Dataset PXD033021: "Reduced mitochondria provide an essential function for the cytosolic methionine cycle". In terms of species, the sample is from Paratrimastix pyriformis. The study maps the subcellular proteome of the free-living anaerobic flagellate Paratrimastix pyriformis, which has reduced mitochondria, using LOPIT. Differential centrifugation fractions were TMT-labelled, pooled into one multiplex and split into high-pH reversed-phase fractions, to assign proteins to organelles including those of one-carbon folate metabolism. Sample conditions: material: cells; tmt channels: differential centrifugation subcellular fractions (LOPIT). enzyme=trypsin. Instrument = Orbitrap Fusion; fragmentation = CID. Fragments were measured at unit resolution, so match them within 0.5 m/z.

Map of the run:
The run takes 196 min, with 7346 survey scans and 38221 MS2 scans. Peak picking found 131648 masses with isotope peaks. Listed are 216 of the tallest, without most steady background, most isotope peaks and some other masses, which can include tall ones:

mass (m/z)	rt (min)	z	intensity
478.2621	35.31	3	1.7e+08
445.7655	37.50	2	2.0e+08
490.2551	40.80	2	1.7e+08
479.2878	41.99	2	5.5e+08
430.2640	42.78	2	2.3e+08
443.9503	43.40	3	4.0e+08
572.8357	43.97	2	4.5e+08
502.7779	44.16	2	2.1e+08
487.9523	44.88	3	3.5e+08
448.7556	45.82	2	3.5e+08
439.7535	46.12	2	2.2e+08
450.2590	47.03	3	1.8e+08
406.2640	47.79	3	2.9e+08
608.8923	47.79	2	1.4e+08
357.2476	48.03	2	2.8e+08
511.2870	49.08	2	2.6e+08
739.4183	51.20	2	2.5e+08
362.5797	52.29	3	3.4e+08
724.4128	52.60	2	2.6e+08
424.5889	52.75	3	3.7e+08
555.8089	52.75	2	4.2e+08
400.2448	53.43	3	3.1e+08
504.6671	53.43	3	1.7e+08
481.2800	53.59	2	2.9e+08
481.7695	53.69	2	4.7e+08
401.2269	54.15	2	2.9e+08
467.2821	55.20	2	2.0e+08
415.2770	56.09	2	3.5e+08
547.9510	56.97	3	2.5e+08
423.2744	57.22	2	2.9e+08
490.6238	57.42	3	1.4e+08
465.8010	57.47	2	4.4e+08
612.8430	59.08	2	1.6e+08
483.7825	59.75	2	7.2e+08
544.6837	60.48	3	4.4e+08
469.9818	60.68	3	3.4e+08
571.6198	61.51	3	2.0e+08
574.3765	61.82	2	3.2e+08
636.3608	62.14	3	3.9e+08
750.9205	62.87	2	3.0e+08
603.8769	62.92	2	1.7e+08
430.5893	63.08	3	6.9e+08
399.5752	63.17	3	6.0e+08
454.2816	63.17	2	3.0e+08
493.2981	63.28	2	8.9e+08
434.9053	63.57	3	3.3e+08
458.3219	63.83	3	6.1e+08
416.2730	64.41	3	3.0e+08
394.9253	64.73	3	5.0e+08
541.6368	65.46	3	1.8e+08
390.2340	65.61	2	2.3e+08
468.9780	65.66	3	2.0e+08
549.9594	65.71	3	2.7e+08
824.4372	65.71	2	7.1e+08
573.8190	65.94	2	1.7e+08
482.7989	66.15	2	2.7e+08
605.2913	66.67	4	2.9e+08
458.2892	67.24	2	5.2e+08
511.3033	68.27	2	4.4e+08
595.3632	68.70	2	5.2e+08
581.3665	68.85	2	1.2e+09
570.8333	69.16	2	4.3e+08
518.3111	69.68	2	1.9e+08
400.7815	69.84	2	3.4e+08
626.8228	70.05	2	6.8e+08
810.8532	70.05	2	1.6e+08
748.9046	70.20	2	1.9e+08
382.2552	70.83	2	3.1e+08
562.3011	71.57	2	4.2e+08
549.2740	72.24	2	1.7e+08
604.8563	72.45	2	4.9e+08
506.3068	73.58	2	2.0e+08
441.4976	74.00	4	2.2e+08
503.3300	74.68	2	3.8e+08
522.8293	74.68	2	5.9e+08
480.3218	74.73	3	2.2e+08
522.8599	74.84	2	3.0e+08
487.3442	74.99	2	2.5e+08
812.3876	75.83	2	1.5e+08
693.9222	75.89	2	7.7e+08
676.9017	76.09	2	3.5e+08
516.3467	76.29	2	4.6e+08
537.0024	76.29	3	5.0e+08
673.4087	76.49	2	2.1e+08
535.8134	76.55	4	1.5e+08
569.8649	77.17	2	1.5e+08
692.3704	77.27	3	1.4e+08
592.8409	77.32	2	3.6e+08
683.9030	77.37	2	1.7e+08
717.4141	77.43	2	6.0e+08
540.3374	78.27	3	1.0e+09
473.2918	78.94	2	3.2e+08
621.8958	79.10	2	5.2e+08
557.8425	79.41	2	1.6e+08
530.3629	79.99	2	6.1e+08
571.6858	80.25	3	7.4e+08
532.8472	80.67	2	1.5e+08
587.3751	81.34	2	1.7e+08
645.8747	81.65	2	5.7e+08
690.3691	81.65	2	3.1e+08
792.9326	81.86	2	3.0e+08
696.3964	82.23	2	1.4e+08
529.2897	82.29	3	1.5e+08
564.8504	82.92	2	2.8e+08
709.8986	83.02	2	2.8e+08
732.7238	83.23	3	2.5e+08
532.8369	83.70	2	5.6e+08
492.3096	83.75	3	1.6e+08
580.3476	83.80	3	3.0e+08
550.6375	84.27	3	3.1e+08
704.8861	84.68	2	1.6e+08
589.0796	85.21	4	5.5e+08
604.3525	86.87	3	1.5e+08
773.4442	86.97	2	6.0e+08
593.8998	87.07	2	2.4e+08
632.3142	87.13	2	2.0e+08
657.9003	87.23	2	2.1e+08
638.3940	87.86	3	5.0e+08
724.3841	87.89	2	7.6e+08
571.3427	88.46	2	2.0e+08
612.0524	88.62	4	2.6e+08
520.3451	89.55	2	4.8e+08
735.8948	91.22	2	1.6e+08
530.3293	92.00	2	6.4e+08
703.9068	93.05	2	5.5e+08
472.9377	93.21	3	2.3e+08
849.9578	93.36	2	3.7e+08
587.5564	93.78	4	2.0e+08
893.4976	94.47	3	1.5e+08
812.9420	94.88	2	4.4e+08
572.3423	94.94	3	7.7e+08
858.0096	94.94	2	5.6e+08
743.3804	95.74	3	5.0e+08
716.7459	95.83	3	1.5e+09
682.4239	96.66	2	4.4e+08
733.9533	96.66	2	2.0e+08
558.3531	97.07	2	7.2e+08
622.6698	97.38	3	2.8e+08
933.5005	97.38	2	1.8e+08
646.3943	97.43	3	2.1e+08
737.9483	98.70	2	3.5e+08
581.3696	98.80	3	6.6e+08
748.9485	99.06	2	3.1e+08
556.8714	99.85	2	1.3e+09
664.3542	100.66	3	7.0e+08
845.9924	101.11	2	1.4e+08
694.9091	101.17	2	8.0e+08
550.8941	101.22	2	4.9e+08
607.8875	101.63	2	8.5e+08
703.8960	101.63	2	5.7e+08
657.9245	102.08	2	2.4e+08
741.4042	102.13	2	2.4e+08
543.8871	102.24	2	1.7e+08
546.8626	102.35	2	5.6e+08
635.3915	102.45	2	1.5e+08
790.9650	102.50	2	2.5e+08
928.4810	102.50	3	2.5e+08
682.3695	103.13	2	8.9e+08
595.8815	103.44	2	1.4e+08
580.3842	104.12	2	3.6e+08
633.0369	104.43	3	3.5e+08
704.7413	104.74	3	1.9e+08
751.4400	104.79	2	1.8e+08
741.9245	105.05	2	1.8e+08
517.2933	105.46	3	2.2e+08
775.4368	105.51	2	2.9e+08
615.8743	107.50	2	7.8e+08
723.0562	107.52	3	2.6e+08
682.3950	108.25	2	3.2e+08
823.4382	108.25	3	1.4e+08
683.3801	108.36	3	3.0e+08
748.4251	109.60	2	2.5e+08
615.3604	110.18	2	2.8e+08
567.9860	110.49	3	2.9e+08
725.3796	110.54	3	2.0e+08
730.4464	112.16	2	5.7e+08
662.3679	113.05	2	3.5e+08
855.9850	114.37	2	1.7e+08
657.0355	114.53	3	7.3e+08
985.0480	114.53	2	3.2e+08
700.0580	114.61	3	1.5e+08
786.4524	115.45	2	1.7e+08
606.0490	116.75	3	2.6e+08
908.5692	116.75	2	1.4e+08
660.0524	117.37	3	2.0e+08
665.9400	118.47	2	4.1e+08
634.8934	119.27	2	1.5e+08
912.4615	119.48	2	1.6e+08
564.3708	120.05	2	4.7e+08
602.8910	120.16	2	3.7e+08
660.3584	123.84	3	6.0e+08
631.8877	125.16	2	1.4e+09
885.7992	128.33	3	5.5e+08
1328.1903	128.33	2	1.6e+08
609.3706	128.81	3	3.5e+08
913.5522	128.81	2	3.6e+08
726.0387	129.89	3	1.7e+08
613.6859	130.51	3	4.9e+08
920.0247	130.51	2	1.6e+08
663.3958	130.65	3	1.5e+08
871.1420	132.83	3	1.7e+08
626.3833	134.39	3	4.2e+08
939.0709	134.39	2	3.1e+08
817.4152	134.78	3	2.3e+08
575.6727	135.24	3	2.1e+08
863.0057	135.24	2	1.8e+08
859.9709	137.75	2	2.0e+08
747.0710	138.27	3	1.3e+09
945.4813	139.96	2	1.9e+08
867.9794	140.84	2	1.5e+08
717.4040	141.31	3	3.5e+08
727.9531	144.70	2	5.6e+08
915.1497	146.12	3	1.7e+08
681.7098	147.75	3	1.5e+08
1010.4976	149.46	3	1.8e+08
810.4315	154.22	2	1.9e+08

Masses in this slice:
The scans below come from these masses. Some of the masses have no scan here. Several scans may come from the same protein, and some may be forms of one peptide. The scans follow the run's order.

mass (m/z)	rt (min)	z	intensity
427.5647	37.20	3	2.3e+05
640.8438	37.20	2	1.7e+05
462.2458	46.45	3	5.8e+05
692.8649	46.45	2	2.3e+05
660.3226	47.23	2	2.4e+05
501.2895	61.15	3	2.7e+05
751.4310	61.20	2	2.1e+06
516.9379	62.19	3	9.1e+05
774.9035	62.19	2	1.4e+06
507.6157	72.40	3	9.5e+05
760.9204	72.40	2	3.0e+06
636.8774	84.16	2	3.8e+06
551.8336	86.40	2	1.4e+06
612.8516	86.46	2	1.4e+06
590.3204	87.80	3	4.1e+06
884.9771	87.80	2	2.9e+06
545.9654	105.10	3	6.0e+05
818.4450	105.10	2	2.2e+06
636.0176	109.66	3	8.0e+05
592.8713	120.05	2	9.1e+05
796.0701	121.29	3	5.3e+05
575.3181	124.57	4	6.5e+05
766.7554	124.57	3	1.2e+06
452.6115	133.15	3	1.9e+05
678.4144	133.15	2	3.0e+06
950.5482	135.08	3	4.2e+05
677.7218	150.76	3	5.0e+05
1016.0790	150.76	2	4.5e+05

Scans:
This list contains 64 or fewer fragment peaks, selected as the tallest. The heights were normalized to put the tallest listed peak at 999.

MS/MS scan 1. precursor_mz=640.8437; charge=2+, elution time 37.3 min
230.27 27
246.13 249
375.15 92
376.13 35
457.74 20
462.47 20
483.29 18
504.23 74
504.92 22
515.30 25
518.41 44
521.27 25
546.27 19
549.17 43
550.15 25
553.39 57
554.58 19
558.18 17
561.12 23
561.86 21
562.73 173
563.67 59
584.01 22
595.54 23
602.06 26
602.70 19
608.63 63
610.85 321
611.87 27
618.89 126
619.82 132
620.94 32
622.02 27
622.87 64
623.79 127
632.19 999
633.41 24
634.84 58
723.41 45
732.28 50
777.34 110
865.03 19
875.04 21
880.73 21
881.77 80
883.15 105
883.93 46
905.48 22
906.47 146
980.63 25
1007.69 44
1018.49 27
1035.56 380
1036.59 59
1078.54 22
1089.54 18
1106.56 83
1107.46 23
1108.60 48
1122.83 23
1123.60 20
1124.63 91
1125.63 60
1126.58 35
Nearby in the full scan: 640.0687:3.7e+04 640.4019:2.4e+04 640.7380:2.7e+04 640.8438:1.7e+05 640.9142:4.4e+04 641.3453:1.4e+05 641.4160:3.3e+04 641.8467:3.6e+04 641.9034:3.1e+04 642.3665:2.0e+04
Candidates: {"(tmt)-YRVEEEAR": "strong, 85%"}
Labelled peaks: {"y2": 246.13, "y3": 375.15, "y4": 504.23, "a2": 521.27, "prec-H2O^2+": 632.19, "y6": 732.28, "b4": 777.34, "b5": 906.47, "b6-NH3": 1018.49, "b6": 1035.56, "b6 isotope": 1036.59, "a7": 1078.54, "b7-NH3": 1089.54, "b7": 1106.56, "b7 isotope": 1107.46}

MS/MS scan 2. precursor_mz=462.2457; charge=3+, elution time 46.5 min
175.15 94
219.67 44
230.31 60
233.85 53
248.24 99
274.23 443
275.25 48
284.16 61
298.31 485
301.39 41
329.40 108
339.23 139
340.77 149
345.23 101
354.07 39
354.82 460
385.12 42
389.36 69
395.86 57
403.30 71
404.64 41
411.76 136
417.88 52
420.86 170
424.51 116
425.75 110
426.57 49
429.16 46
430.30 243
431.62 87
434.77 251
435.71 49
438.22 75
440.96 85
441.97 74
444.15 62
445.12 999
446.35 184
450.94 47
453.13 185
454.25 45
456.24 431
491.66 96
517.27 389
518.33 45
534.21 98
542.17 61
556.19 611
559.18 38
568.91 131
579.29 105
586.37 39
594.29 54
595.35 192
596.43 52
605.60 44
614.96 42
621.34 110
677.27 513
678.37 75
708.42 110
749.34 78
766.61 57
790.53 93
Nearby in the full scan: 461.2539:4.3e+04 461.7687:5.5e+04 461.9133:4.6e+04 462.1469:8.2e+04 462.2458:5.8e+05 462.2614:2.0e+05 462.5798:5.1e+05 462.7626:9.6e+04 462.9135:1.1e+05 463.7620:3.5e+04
Candidates: {"(tmt)-VHELC(cam)GGEVR": "very strong, 99%"}
Labelled peaks: {"y1": 175.15, "y2": 274.23, "b3^2+": 298.31, "y6^2+": 339.23, "b4^2+": 354.82, "y7^2+": 395.86, "y3": 403.30, "b5^2+": 434.77, "a2": 438.22, "prec-H2O^3+": 456.24, "b7^2+": 491.66, "y5": 517.27, "y5 isotope": 518.33, "b8^2+": 556.19, "b3": 595.35, "b3 isotope": 596.43, "y6": 677.27, "y6 isotope": 678.37, "b4": 708.42, "y7": 790.53}

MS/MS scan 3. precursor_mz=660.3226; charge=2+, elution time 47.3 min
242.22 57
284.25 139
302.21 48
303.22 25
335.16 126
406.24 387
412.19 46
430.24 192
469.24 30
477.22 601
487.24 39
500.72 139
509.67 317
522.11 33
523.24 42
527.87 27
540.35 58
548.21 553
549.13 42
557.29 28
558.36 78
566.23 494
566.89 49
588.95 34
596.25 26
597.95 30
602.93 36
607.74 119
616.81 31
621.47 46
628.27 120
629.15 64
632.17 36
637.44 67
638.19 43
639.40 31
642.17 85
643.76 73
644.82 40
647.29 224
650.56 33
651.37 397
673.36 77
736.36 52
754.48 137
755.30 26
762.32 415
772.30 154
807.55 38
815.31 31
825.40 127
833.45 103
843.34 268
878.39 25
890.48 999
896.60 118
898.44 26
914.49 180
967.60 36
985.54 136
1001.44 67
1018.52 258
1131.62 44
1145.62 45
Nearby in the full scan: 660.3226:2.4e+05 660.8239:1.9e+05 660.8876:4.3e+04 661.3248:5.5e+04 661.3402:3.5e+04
Candidates: {"STIQGADVAAAC(cam)R": "very strong, 99%"}
Labelled peaks: {"b3-H2O": 284.25, "b3": 302.21, "y2": 335.16, "y3": 406.24, "b4-H2O": 412.19, "b4": 430.24, "b5-H2O": 469.24, "y4": 477.22, "b5": 487.24, "y10-H2O^2+": 500.72, "y10^2+": 509.67, "b6-H2O": 540.35, "y5": 548.21, "y5 isotope": 549.13, "b6": 558.36, "y11^2+": 566.23, "y12^2+": 616.81, "y6": 647.29, "prec-H2O^2+": 651.37, "b7": 673.36, "b8-H2O": 754.48, "y7": 762.32, "b8": 772.30, "b9-H2O": 825.40, "y8": 833.45, "b9": 843.34, "y9": 890.48, "b10-H2O": 896.60, "b10": 914.49, "b11-H2O": 967.60, "b11": 985.54, "y10-NH3": 1001.44, "y10": 1018.52, "y11": 1131.62, "b12": 1145.62}

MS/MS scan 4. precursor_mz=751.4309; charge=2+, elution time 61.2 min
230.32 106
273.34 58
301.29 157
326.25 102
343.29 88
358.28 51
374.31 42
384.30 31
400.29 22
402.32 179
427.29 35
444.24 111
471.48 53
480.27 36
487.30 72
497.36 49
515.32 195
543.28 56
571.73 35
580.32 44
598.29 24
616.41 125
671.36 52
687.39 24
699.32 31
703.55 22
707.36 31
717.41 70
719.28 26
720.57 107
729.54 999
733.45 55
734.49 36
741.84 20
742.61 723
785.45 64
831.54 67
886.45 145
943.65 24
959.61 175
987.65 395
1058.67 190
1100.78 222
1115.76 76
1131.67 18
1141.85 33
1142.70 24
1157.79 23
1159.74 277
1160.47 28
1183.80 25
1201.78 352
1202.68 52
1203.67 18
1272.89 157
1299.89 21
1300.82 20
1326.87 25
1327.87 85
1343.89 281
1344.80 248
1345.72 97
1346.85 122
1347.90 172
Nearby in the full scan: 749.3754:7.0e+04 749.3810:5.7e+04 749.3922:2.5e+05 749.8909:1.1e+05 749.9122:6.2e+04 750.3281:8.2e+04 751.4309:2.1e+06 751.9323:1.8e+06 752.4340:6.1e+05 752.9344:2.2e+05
Candidates: {"(tmt)-ATITTNQVTPAR": "very strong, 99%"}
Labelled peaks: {"a1": 273.34, "b1": 301.29, "y3-NH3": 326.25, "y3": 343.29, "a2": 374.31, "b2-H2O": 384.30, "b2": 402.32, "y4-NH3": 427.29, "y4": 444.24, "a3": 487.30, "b3-H2O": 497.36, "b3": 515.32, "y5": 543.28, "b4": 616.41, "y6": 671.36, "b5": 717.41, "prec-H2O^2+": 742.61, "y7": 785.45, "b6": 831.54, "y8": 886.45, "b7": 959.61, "y9": 987.65, "b8": 1058.67, "y10": 1100.78, "a9": 1131.67, "b9-H2O": 1141.85, "b9": 1159.74, "y11-H2O": 1183.80, "y11": 1201.78, "y11 isotope": 1202.68, "a11": 1299.89, "b11": 1327.87}

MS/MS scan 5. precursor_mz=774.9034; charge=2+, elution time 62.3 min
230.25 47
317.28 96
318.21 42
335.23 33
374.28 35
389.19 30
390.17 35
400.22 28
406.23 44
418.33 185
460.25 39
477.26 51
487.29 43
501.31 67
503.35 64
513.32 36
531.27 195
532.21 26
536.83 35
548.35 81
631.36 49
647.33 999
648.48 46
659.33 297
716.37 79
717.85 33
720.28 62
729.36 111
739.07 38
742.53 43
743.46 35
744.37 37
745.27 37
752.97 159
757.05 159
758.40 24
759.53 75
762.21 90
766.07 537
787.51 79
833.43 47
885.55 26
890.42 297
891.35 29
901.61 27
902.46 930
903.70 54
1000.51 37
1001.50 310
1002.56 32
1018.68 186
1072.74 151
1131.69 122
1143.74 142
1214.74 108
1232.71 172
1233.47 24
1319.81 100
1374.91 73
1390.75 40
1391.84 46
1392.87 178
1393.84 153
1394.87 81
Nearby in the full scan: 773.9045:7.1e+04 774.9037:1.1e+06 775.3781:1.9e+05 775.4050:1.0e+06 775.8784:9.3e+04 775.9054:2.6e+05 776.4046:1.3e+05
Compared with scan 3, the neutral mass is about 229.16 Da heavier. The peaks in common include that scan's y4, y5, y6, y7, y8, y9, y10 and y11. Moved by the same mass: that scan's b4 to 659.33, b5 to 716.37, b6 to 787.51, b7 to 902.46, b8 to 1001.50.
Candidates: {"(tmt)-STIQGADVAAAC(cam)R": "very strong, 99%"}
Labelled peaks: {"b1": 317.28, "y2": 335.23, "y3-NH3": 389.19, "b2-H2O": 400.22, "y3": 406.23, "b2": 418.33, "y4-NH3": 460.25, "y4": 477.26, "a3": 503.35, "b3-H2O": 513.32, "b3 or y5-NH3": 531.27, "y5": 548.35, "a4": 631.36, "y6": 647.33, "y6 isotope": 648.48, "b4": 659.33, "b5": 716.37, "y7-H2O": 744.37, "a6": 759.53, "y7": 762.21, "prec-H2O^2+": 766.07, "b6": 787.51, "y8": 833.43, "b7-NH3": 885.55, "y9": 890.42, "y9 isotope": 891.35, "b7": 902.46, "y10-H2O": 1000.51, "b8": 1001.50, "b8 isotope": 1002.56, "y10": 1018.68, "b9": 1072.74, "y11": 1131.69, "b10": 1143.74, "b11": 1214.74, "y12": 1232.71, "b12": 1374.91}

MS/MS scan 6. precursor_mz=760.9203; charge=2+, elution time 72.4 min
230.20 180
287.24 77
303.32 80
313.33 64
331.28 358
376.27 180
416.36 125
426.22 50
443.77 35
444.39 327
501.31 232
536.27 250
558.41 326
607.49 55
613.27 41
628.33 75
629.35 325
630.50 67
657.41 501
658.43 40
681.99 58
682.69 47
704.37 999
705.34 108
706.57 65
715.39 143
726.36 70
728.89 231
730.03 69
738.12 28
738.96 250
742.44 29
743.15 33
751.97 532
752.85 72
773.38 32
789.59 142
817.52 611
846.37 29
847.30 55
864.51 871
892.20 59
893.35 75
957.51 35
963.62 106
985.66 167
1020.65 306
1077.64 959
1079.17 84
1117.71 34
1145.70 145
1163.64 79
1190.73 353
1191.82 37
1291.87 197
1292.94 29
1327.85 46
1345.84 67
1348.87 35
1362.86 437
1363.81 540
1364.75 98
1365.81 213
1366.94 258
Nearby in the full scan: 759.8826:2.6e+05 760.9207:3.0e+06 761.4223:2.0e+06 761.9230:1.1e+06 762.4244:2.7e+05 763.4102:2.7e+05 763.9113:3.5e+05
Candidates: {"(tmt)-TIGGVC(cam)PAC(cam)K(tmt)": "very strong, 99%"}
Labelled peaks: {"a1": 303.32, "b1": 331.28, "y1": 376.27, "a2": 416.36, "b2-H2O": 426.22, "b2": 444.39, "b3": 501.31, "y2": 536.27, "b4": 558.41, "y3": 607.49, "b5": 657.41, "b5 isotope": 658.43, "y4": 704.37, "y4 isotope": 705.34, "prec-H2O^2+": 751.97, "a6": 789.59, "b6": 817.52, "y5": 864.51, "y6": 963.62, "b8": 985.66, "y7": 1020.65, "y8": 1077.64, "a9": 1117.71, "b9": 1145.70, "y9": 1190.73, "y9 isotope": 1191.82}

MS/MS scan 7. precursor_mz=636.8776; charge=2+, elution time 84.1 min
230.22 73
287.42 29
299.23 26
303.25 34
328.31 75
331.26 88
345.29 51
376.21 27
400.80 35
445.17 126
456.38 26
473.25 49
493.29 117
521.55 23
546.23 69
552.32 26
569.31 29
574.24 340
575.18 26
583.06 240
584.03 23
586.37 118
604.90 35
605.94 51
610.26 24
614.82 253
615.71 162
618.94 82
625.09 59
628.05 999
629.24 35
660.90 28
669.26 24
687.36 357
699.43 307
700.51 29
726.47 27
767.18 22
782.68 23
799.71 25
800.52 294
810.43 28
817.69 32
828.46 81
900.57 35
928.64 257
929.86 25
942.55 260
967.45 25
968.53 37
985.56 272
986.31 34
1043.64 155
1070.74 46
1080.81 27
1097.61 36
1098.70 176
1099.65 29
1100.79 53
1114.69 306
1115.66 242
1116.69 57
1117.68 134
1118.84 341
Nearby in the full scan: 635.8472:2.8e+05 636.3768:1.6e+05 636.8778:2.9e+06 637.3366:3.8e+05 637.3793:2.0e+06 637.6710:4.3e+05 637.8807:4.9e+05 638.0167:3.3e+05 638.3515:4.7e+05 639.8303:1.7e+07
Candidates: {"(tmt)-TNEILQGIR": "very strong, 99%"}
Labelled peaks: {"a1": 303.25, "b1": 331.26, "y3": 345.29, "b2": 445.17, "y4": 473.25, "a3": 546.23, "y5-NH3": 569.31, "b3": 574.24, "b3 isotope": 575.18, "y5": 586.37, "prec-H2O^2+": 628.05, "b4": 687.36, "y6": 699.43, "y6 isotope": 700.51, "b5": 800.52, "y7-H2O": 810.43, "y7": 828.46, "a6": 900.57, "b6": 928.64, "y8": 942.55, "b7-H2O": 967.45, "b7-NH3": 968.53, "b7": 985.56, "b8": 1098.70, "b8 isotope": 1099.65}

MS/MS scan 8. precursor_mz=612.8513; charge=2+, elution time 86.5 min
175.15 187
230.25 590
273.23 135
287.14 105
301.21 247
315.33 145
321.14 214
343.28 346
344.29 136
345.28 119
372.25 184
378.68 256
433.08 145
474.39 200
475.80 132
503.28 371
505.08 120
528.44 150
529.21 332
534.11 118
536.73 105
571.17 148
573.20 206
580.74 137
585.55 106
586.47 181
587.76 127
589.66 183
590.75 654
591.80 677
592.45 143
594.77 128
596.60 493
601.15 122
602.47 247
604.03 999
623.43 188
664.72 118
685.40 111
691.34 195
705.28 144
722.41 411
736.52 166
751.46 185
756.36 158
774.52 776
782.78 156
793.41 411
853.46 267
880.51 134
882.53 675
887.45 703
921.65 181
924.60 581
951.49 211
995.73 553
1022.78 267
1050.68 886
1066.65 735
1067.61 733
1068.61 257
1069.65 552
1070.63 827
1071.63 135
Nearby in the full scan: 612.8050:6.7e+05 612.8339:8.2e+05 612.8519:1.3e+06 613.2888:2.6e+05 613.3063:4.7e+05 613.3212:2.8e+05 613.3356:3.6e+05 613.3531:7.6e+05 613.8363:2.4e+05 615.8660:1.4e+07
Candidates: {"(tmt)-AAMVTAIYR": "strong, 95%"}
Labelled peaks: {"y1": 175.15, "a1": 273.23, "b1": 301.21, "y2-NH3": 321.14, "b2": 372.25, "b3": 503.28, "b4": 602.47, "prec-H2O^2+": 604.03, "y5": 623.43, "b5-H2O": 685.40, "y6": 722.41, "b6-H2O": 756.36, "b6": 774.52, "y7": 853.46, "b7": 887.45, "y8": 924.60, "b8": 1050.68}

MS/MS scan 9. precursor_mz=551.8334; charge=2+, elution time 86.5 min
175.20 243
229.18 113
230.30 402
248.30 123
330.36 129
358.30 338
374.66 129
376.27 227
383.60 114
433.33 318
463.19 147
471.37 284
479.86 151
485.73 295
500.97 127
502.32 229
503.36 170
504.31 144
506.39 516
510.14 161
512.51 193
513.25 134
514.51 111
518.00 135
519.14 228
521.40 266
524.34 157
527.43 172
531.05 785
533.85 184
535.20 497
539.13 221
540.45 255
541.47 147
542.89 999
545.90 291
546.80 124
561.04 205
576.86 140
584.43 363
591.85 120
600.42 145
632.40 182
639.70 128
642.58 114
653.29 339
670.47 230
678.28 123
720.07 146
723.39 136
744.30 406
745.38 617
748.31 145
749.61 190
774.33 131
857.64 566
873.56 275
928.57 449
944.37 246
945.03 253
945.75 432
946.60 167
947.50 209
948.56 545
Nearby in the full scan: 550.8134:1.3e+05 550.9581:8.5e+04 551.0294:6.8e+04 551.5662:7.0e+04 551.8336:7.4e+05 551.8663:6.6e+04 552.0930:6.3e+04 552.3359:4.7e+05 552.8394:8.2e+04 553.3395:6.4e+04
Candidates: {"(tmt)-QLLC(cam)LAR": "very strong, 98%"}
Labelled peaks: {"y1": 175.20, "y2-NH3": 229.18, "a1": 330.36, "b1": 358.30, "b2": 471.37, "y4-NH3": 502.32, "prec-H2O^2+": 542.89, "b3": 584.43, "y5": 632.40, "y6": 745.38, "b5": 857.64, "b6": 928.57}

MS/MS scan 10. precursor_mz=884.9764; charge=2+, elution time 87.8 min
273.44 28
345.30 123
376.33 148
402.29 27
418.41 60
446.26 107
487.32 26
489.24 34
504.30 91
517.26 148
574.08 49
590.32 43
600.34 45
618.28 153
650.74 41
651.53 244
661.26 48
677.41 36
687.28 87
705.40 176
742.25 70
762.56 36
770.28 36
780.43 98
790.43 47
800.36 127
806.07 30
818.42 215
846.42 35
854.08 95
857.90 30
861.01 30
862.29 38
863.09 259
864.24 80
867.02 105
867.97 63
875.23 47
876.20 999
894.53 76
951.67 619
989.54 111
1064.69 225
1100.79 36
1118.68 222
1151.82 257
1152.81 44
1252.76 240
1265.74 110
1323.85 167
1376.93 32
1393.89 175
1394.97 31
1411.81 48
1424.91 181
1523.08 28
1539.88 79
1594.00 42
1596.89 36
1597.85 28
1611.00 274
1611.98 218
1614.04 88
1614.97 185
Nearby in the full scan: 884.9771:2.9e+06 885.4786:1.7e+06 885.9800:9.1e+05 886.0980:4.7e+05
Candidates: {"(tmt)-DTATSLGNEFQK(tmt)": "very strong, 99%"}
Labelled peaks: {"b1": 345.30, "y1": 376.33, "a2": 418.41, "b2": 446.26, "y2-NH3": 487.32, "a3": 489.24, "y2": 504.30, "b3": 517.26, "a4": 590.32, "b4-H2O": 600.34, "b4": 618.28, "y3": 651.53, "a5": 677.41, "b5-H2O": 687.28, "b5": 705.40, "y4-H2O": 762.56, "y4": 780.43, "b6-H2O": 800.36, "b6": 818.42, "prec-H2O^2+": 876.20, "y5": 894.53, "y6": 951.67, "b8": 989.54, "y7": 1064.69, "b9-H2O": 1100.79, "b9": 1118.68, "y8": 1151.82, "y8 isotope": 1152.81, "y9": 1252.76, "b10": 1265.74, "y10": 1323.85, "b11-NH3": 1376.93, "b11": 1393.89, "b11 isotope": 1394.97, "y11": 1424.91}

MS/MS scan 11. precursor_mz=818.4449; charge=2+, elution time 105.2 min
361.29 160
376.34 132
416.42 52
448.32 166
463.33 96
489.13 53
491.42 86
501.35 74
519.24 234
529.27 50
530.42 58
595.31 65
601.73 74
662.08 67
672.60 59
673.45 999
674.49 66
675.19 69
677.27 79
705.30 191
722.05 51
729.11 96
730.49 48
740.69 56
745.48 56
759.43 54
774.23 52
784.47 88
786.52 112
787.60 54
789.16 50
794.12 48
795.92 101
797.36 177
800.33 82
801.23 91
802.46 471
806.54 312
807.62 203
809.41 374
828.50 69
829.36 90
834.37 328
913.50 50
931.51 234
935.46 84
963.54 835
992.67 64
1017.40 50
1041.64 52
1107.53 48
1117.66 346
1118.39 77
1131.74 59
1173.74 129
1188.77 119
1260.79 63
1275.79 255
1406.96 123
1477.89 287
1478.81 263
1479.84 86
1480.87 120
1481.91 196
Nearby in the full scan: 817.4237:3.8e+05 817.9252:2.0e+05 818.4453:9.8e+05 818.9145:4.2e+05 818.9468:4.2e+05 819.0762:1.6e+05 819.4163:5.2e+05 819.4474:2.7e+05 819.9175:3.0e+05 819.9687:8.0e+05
Candidates: {"(tmt)-MSAWEEPLSK(tmt)": "very strong, 99%"}
Labelled peaks: {"b1": 361.29, "y1": 376.34, "b2": 448.32, "y2": 463.33, "a3": 491.42, "b3-H2O": 501.35, "b3": 519.24, "y4": 673.45, "y4 isotope": 674.49, "b4": 705.30, "y5-H2O": 784.47, "y5": 802.46, "prec-H2O^2+": 809.41, "b5": 834.37, "y6-H2O": 913.50, "y6": 931.51, "a6": 935.46, "b6": 963.54, "y7": 1117.66, "b8": 1173.74, "y8": 1188.77, "b9": 1260.79, "y9": 1275.79}

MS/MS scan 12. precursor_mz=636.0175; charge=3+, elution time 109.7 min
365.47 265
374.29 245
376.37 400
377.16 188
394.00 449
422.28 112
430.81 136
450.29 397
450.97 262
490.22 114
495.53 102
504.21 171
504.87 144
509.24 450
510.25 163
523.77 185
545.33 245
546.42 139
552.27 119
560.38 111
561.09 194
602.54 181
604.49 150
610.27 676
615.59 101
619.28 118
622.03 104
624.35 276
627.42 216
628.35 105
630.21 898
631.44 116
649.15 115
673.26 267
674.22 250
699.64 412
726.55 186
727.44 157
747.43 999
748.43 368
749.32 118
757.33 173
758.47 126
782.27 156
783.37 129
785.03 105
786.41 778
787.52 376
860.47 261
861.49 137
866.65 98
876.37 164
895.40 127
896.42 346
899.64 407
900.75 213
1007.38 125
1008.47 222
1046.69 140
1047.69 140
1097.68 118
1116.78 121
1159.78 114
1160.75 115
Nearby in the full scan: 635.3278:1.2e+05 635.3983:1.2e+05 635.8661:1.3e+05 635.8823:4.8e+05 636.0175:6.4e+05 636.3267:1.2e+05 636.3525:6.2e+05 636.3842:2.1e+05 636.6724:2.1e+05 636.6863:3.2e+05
Candidates: {"(tmt)-TAEAALLFLHTGNYR": "very strong, 99%"}
Labelled peaks: {"y7^2+": 430.81, "b7^2+": 450.29, "y8^2+": 504.21, "y4": 509.24, "y4 isotope": 510.25, "b8^2+": 523.77, "y9^2+": 561.09, "y5": 610.27, "prec-H2O^3+": 630.21, "b10^2+": 649.15, "b5": 673.26, "b11^2+": 699.64, "y6": 747.43, "y6 isotope": 748.43, "b13^2+": 785.03, "b6": 786.41, "b6 isotope": 787.52, "y7": 860.47, "y7 isotope": 861.49, "b14^2+": 866.65, "b7": 899.64, "b7 isotope": 900.75, "b8": 1046.69, "b9": 1159.78}

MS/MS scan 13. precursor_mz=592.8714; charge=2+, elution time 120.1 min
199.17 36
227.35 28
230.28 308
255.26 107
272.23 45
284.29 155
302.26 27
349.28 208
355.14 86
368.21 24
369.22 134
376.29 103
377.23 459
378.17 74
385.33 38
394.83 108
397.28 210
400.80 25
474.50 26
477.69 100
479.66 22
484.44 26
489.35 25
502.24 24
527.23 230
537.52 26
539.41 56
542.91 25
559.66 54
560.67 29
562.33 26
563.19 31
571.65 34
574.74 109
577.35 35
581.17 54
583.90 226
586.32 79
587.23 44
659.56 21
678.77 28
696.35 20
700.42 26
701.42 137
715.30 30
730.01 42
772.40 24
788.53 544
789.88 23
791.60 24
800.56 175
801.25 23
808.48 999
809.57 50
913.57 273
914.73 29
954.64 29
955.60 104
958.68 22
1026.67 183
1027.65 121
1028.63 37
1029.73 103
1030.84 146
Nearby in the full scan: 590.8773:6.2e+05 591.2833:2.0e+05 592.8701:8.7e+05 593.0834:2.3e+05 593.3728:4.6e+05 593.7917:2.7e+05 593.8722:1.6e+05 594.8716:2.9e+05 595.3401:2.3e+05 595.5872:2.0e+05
Candidates: {"(tmt)-FPLNVLPR": "very strong, 99%"}
Labelled peaks: {"y2": 272.23, "a1": 349.28, "y3-NH3": 368.21, "b1": 377.23, "b1 isotope": 378.17, "y3": 385.33, "y4": 484.44, "prec-H2O^2+": 583.90, "b4": 701.42, "b5": 800.56, "y7": 808.48, "y7 isotope": 809.57, "b6": 913.57, "b6 isotope": 914.73}

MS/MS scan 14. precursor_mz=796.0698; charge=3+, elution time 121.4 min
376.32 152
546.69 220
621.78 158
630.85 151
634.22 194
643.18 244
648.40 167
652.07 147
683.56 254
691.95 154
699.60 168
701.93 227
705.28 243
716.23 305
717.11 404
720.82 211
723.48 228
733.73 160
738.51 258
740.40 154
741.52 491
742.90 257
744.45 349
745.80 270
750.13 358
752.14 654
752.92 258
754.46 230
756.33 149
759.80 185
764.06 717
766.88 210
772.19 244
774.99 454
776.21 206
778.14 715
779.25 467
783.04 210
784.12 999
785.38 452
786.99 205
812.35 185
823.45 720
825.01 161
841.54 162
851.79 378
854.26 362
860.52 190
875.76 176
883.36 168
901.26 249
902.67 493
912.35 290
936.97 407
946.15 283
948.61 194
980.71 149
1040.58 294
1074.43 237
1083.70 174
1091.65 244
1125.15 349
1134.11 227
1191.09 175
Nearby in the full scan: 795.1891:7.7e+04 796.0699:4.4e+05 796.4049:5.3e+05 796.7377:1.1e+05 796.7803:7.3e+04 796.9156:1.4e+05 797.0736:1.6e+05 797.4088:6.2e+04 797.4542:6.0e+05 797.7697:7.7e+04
Candidates: {"(tmt)-QLQELAQTSGFAAAGTSSSTTT": "strong, 90%"}
Labelled peaks: {"b11^2+": 717.11, "y8": 741.52, "y9": 812.35, "b14^2+": 823.45, "b5": 841.54, "b15^2+": 851.79, "y10": 883.36, "b16^2+": 902.67, "b6": 912.35, "b17-H2O^2+": 936.97, "b17^2+": 946.15, "b18-H2O^2+": 980.71, "b7": 1040.58, "b20^2+": 1083.70, "b21-H2O^2+": 1125.15, "b21^2+": 1134.11}

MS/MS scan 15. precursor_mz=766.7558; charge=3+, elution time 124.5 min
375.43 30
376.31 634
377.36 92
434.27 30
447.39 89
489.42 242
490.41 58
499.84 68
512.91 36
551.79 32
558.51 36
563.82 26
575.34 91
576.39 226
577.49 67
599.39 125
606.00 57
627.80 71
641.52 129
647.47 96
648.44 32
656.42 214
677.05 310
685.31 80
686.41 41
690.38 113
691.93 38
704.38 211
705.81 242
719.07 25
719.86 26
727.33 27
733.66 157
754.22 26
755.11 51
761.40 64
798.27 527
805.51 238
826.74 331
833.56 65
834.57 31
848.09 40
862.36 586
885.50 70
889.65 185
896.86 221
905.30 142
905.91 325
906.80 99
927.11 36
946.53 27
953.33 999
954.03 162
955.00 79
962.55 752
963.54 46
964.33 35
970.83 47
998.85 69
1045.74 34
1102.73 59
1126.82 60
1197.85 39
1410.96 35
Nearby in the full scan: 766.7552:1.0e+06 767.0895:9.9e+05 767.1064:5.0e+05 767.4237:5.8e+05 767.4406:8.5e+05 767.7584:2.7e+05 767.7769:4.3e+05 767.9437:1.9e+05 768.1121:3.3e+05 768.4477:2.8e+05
Candidates: {"(tmt)-QHTDAELWAALEGASLK(tmt)": "very strong, 99%"}
Labelled peaks: {"y1": 376.31, "y1 isotope": 377.36, "b6-H2O^2+": 447.39, "y2": 489.42, "y2 isotope": 490.41, "b7^2+": 512.91, "y3-H2O": 558.51, "y3": 576.39, "y3 isotope": 577.49, "b8^2+": 606.00, "b9^2+": 641.52, "y4": 647.47, "y4 isotope": 648.44, "b10^2+": 677.05, "y5": 704.38, "b11^2+": 733.66, "b12^2+": 798.27, "b13^2+": 826.74, "y6": 833.56, "y6 isotope": 834.57, "b14^2+": 862.36, "b15^2+": 905.91, "y7": 946.53}

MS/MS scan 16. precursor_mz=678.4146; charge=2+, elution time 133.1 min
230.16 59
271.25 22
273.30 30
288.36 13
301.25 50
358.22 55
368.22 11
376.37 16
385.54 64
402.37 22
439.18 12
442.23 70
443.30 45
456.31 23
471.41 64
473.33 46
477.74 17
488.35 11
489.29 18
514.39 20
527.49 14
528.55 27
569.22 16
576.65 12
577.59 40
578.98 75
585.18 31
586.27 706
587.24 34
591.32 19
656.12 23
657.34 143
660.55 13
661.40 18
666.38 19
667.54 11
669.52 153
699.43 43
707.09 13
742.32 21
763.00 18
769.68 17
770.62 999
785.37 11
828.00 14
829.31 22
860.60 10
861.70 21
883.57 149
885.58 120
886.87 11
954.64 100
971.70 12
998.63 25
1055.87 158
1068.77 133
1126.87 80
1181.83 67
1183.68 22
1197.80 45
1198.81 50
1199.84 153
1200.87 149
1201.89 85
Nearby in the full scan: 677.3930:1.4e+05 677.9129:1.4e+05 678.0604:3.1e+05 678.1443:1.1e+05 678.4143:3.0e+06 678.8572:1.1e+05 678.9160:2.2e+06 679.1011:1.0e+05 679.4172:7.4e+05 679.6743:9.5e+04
Candidates: {"(tmt)-AGLDALLANIR": "very strong, 99%"}
Labelled peaks: {"y2-NH3": 271.25, "a1": 273.30, "b1": 301.25, "b2": 358.22, "y3": 402.37, "y4-NH3": 456.31, "b3": 471.41, "y4": 473.33, "y10^2+": 528.55, "y5 or b4": 586.27, "b5": 657.34, "prec-H2O^2+": 669.52, "y6": 699.43, "y7": 770.62, "b7": 883.57, "y8": 885.58, "b8": 954.64, "y9": 998.63, "y10": 1055.87, "b9": 1068.77, "b10": 1181.83}

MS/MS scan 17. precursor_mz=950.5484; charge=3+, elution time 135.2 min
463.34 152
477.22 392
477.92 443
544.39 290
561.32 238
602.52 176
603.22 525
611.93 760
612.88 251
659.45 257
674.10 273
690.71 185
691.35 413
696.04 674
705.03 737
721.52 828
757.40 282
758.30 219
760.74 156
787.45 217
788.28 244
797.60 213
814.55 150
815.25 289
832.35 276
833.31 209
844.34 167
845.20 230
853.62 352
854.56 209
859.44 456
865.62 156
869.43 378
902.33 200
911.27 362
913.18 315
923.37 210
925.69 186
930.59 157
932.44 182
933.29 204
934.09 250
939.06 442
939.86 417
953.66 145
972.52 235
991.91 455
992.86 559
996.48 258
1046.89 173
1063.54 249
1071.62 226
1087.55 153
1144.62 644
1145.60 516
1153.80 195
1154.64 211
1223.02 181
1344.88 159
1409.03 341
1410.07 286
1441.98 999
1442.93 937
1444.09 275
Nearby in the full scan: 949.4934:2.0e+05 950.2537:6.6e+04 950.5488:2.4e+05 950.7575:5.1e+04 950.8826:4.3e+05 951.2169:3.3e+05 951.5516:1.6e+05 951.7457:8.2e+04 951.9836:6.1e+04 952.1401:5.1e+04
Candidates: {"(tmt)-K(tmt)GIPVPATWPSLGDITVDQAVAR": "very strong, 99%"}
Labelled peaks: {"y5": 544.39, "b8^2+": 611.93, "y6": 659.45, "b9^2+": 705.03, "y14^2+": 721.52, "b3": 757.40, "b11-H2O^2+": 788.28, "y15^2+": 814.55, "b12^2+": 853.62, "y8": 859.44, "a5": 925.69, "b14-H2O^2+": 930.59, "b5": 953.66, "y9": 972.52, "b15^2+": 996.48, "b16^2+": 1046.89, "y10": 1087.55, "y11": 1144.62, "y11 isotope": 1145.60, "b18^2+": 1153.80, "b8": 1223.02, "y13": 1344.88, "b9": 1409.03, "b9 isotope": 1410.07, "y14": 1441.98, "y14 isotope": 1442.93}

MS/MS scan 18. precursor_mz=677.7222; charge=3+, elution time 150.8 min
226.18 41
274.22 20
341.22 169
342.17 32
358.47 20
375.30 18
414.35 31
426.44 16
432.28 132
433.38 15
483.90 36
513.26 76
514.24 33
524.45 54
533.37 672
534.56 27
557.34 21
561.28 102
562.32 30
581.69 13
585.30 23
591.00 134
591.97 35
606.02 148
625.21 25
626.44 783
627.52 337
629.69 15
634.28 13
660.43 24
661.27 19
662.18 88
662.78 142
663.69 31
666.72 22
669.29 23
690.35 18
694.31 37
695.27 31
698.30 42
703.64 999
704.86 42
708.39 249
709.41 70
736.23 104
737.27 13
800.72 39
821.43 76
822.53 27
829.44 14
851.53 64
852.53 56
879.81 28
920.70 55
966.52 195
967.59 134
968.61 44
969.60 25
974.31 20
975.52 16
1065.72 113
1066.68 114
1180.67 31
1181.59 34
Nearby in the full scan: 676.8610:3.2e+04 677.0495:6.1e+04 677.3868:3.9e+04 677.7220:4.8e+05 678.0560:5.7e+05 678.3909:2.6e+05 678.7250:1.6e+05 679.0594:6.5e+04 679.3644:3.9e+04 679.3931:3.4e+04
Candidates: {"(tmt)-IAVIPQDPFLFEGTVR": "very strong, 99%"}
Labelled peaks: {"y2": 274.22, "b2": 414.35, "y4": 432.28, "y4 isotope": 433.38, "b3": 513.26, "b3 isotope": 514.24, "y9^2+": 533.37, "y5": 561.28, "y5 isotope": 562.32, "y10^2+": 591.00, "b9^2+": 606.02, "b4": 626.44, "b4 isotope": 627.52, "b10^2+": 662.78, "y12^2+": 703.64, "y6": 708.39, "y6 isotope": 709.41, "b11^2+": 736.23, "y7": 821.43, "y7 isotope": 822.53, "b6": 851.53, "b7": 966.52, "b7 isotope": 967.59, "y9": 1065.72, "y10": 1180.67}

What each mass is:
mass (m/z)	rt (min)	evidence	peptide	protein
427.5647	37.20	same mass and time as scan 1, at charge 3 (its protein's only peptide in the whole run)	(tmt)-YRVEEEAR	Uncharacterized protein (A0ABQ8UDH8) (rests on one peptide)
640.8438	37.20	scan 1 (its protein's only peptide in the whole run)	(tmt)-YRVEEEAR	Uncharacterized protein (A0ABQ8UDH8) (rests on one peptide)
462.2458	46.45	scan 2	(tmt)-VHELC(cam)GGEVR	proline--tRNA ligase (A0ABQ8UBN1)
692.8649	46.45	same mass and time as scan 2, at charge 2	(tmt)-VHELC(cam)GGEVR	proline--tRNA ligase (A0ABQ8UBN1)
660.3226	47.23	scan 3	STIQGADVAAAC(cam)R	proline--tRNA ligase (A0ABQ8UBN1)
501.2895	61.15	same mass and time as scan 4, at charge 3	(tmt)-ATITTNQVTPAR	Ammonium transporter (A0ABQ8UJU0)
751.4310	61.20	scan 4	(tmt)-ATITTNQVTPAR	Ammonium transporter (A0ABQ8UJU0)
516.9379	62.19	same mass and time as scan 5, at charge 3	(tmt)-STIQGADVAAAC(cam)R	proline--tRNA ligase (A0ABQ8UBN1)
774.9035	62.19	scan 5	(tmt)-STIQGADVAAAC(cam)R	proline--tRNA ligase (A0ABQ8UBN1)
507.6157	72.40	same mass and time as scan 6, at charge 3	(tmt)-TIGGVC(cam)PAC(cam)K(tmt)	Ammonium transporter (A0ABQ8UJU0)
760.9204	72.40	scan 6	(tmt)-TIGGVC(cam)PAC(cam)K(tmt)	Ammonium transporter (A0ABQ8UJU0)
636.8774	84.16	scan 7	(tmt)-TNEILQGIR	Multidrug resistance-associated protein (A0ABQ8UQM7)
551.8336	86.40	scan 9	(tmt)-QLLC(cam)LAR	Multidrug resistance-associated protein (A0ABQ8UQM7)
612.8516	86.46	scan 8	(tmt)-AAMVTAIYR	Multidrug resistance-associated protein (A0ABQ8UQM7)
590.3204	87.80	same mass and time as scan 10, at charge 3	(tmt)-DTATSLGNEFQK(tmt)	Multidrug resistance-associated protein (A0ABQ8UQM7)
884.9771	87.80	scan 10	(tmt)-DTATSLGNEFQK(tmt)	Multidrug resistance-associated protein (A0ABQ8UQM7)
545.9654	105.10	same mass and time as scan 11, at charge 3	(tmt)-MSAWEEPLSK(tmt)	Multidrug resistance-associated protein (A0ABQ8UQM7)
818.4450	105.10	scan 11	(tmt)-MSAWEEPLSK(tmt)	Multidrug resistance-associated protein (A0ABQ8UQM7)
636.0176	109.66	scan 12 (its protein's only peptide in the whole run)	(tmt)-TAEAALLFLHTGNYR	Elongator complex protein 1 (A0ABQ8UKK3) (rests on one peptide)
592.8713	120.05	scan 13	(tmt)-FPLNVLPR	Multidrug resistance-associated protein (A0ABQ8UQM7)
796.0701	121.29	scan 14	(tmt)-QLQELAQTSGFAAAGTSSSTTT	Multidrug resistance-associated protein (A0ABQ8UQM7)
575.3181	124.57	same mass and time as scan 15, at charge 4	(tmt)-QHTDAELWAALEGASLK(tmt)	Multidrug resistance-associated protein (A0ABQ8UQM7)
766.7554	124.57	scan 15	(tmt)-QHTDAELWAALEGASLK(tmt)	Multidrug resistance-associated protein (A0ABQ8UQM7)
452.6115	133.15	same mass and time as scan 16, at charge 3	(tmt)-AGLDALLANIR	proline--tRNA ligase (A0ABQ8UBN1)
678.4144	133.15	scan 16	(tmt)-AGLDALLANIR	proline--tRNA ligase (A0ABQ8UBN1)
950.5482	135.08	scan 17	(tmt)-K(tmt)GIPVPATWPSLGDITVDQAVAR	Multidrug resistance-associated protein (A0ABQ8UQM7)
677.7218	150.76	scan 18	(tmt)-IAVIPQDPFLFEGTVR	Multidrug resistance-associated protein (A0ABQ8UQM7)
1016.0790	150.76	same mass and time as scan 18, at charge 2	(tmt)-IAVIPQDPFLFEGTVR	Multidrug resistance-associated protein (A0ABQ8UQM7)

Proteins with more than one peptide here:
- Scans 2, 3, 5 and 16: 3 peptides of proline--tRNA ligase (PAPYR_8004, A0ABQ8UBN1). These scans cover residues 457-480 and 529-538 of its 570 residues.
- Scans 4 and 6: 2 peptides of Ammonium transporter (PAPYR_4526, A0ABQ8UJU0). These scans cover residues 59-80 of its 963 residues.
- Scans 7, 8, 9, 10, 11, 13, 14, 15, 17 and 18: 10 peptides of Multidrug resistance-associated protein (PAPYR_4396, A0ABQ8UQM7). These scans cover residues 43-54, 156-164, 265-273, 277-286, 352-359, 1207-1229, 1298-1313, 1321-1337, 1364-1370 and 1464-1485 of its 1485 residues.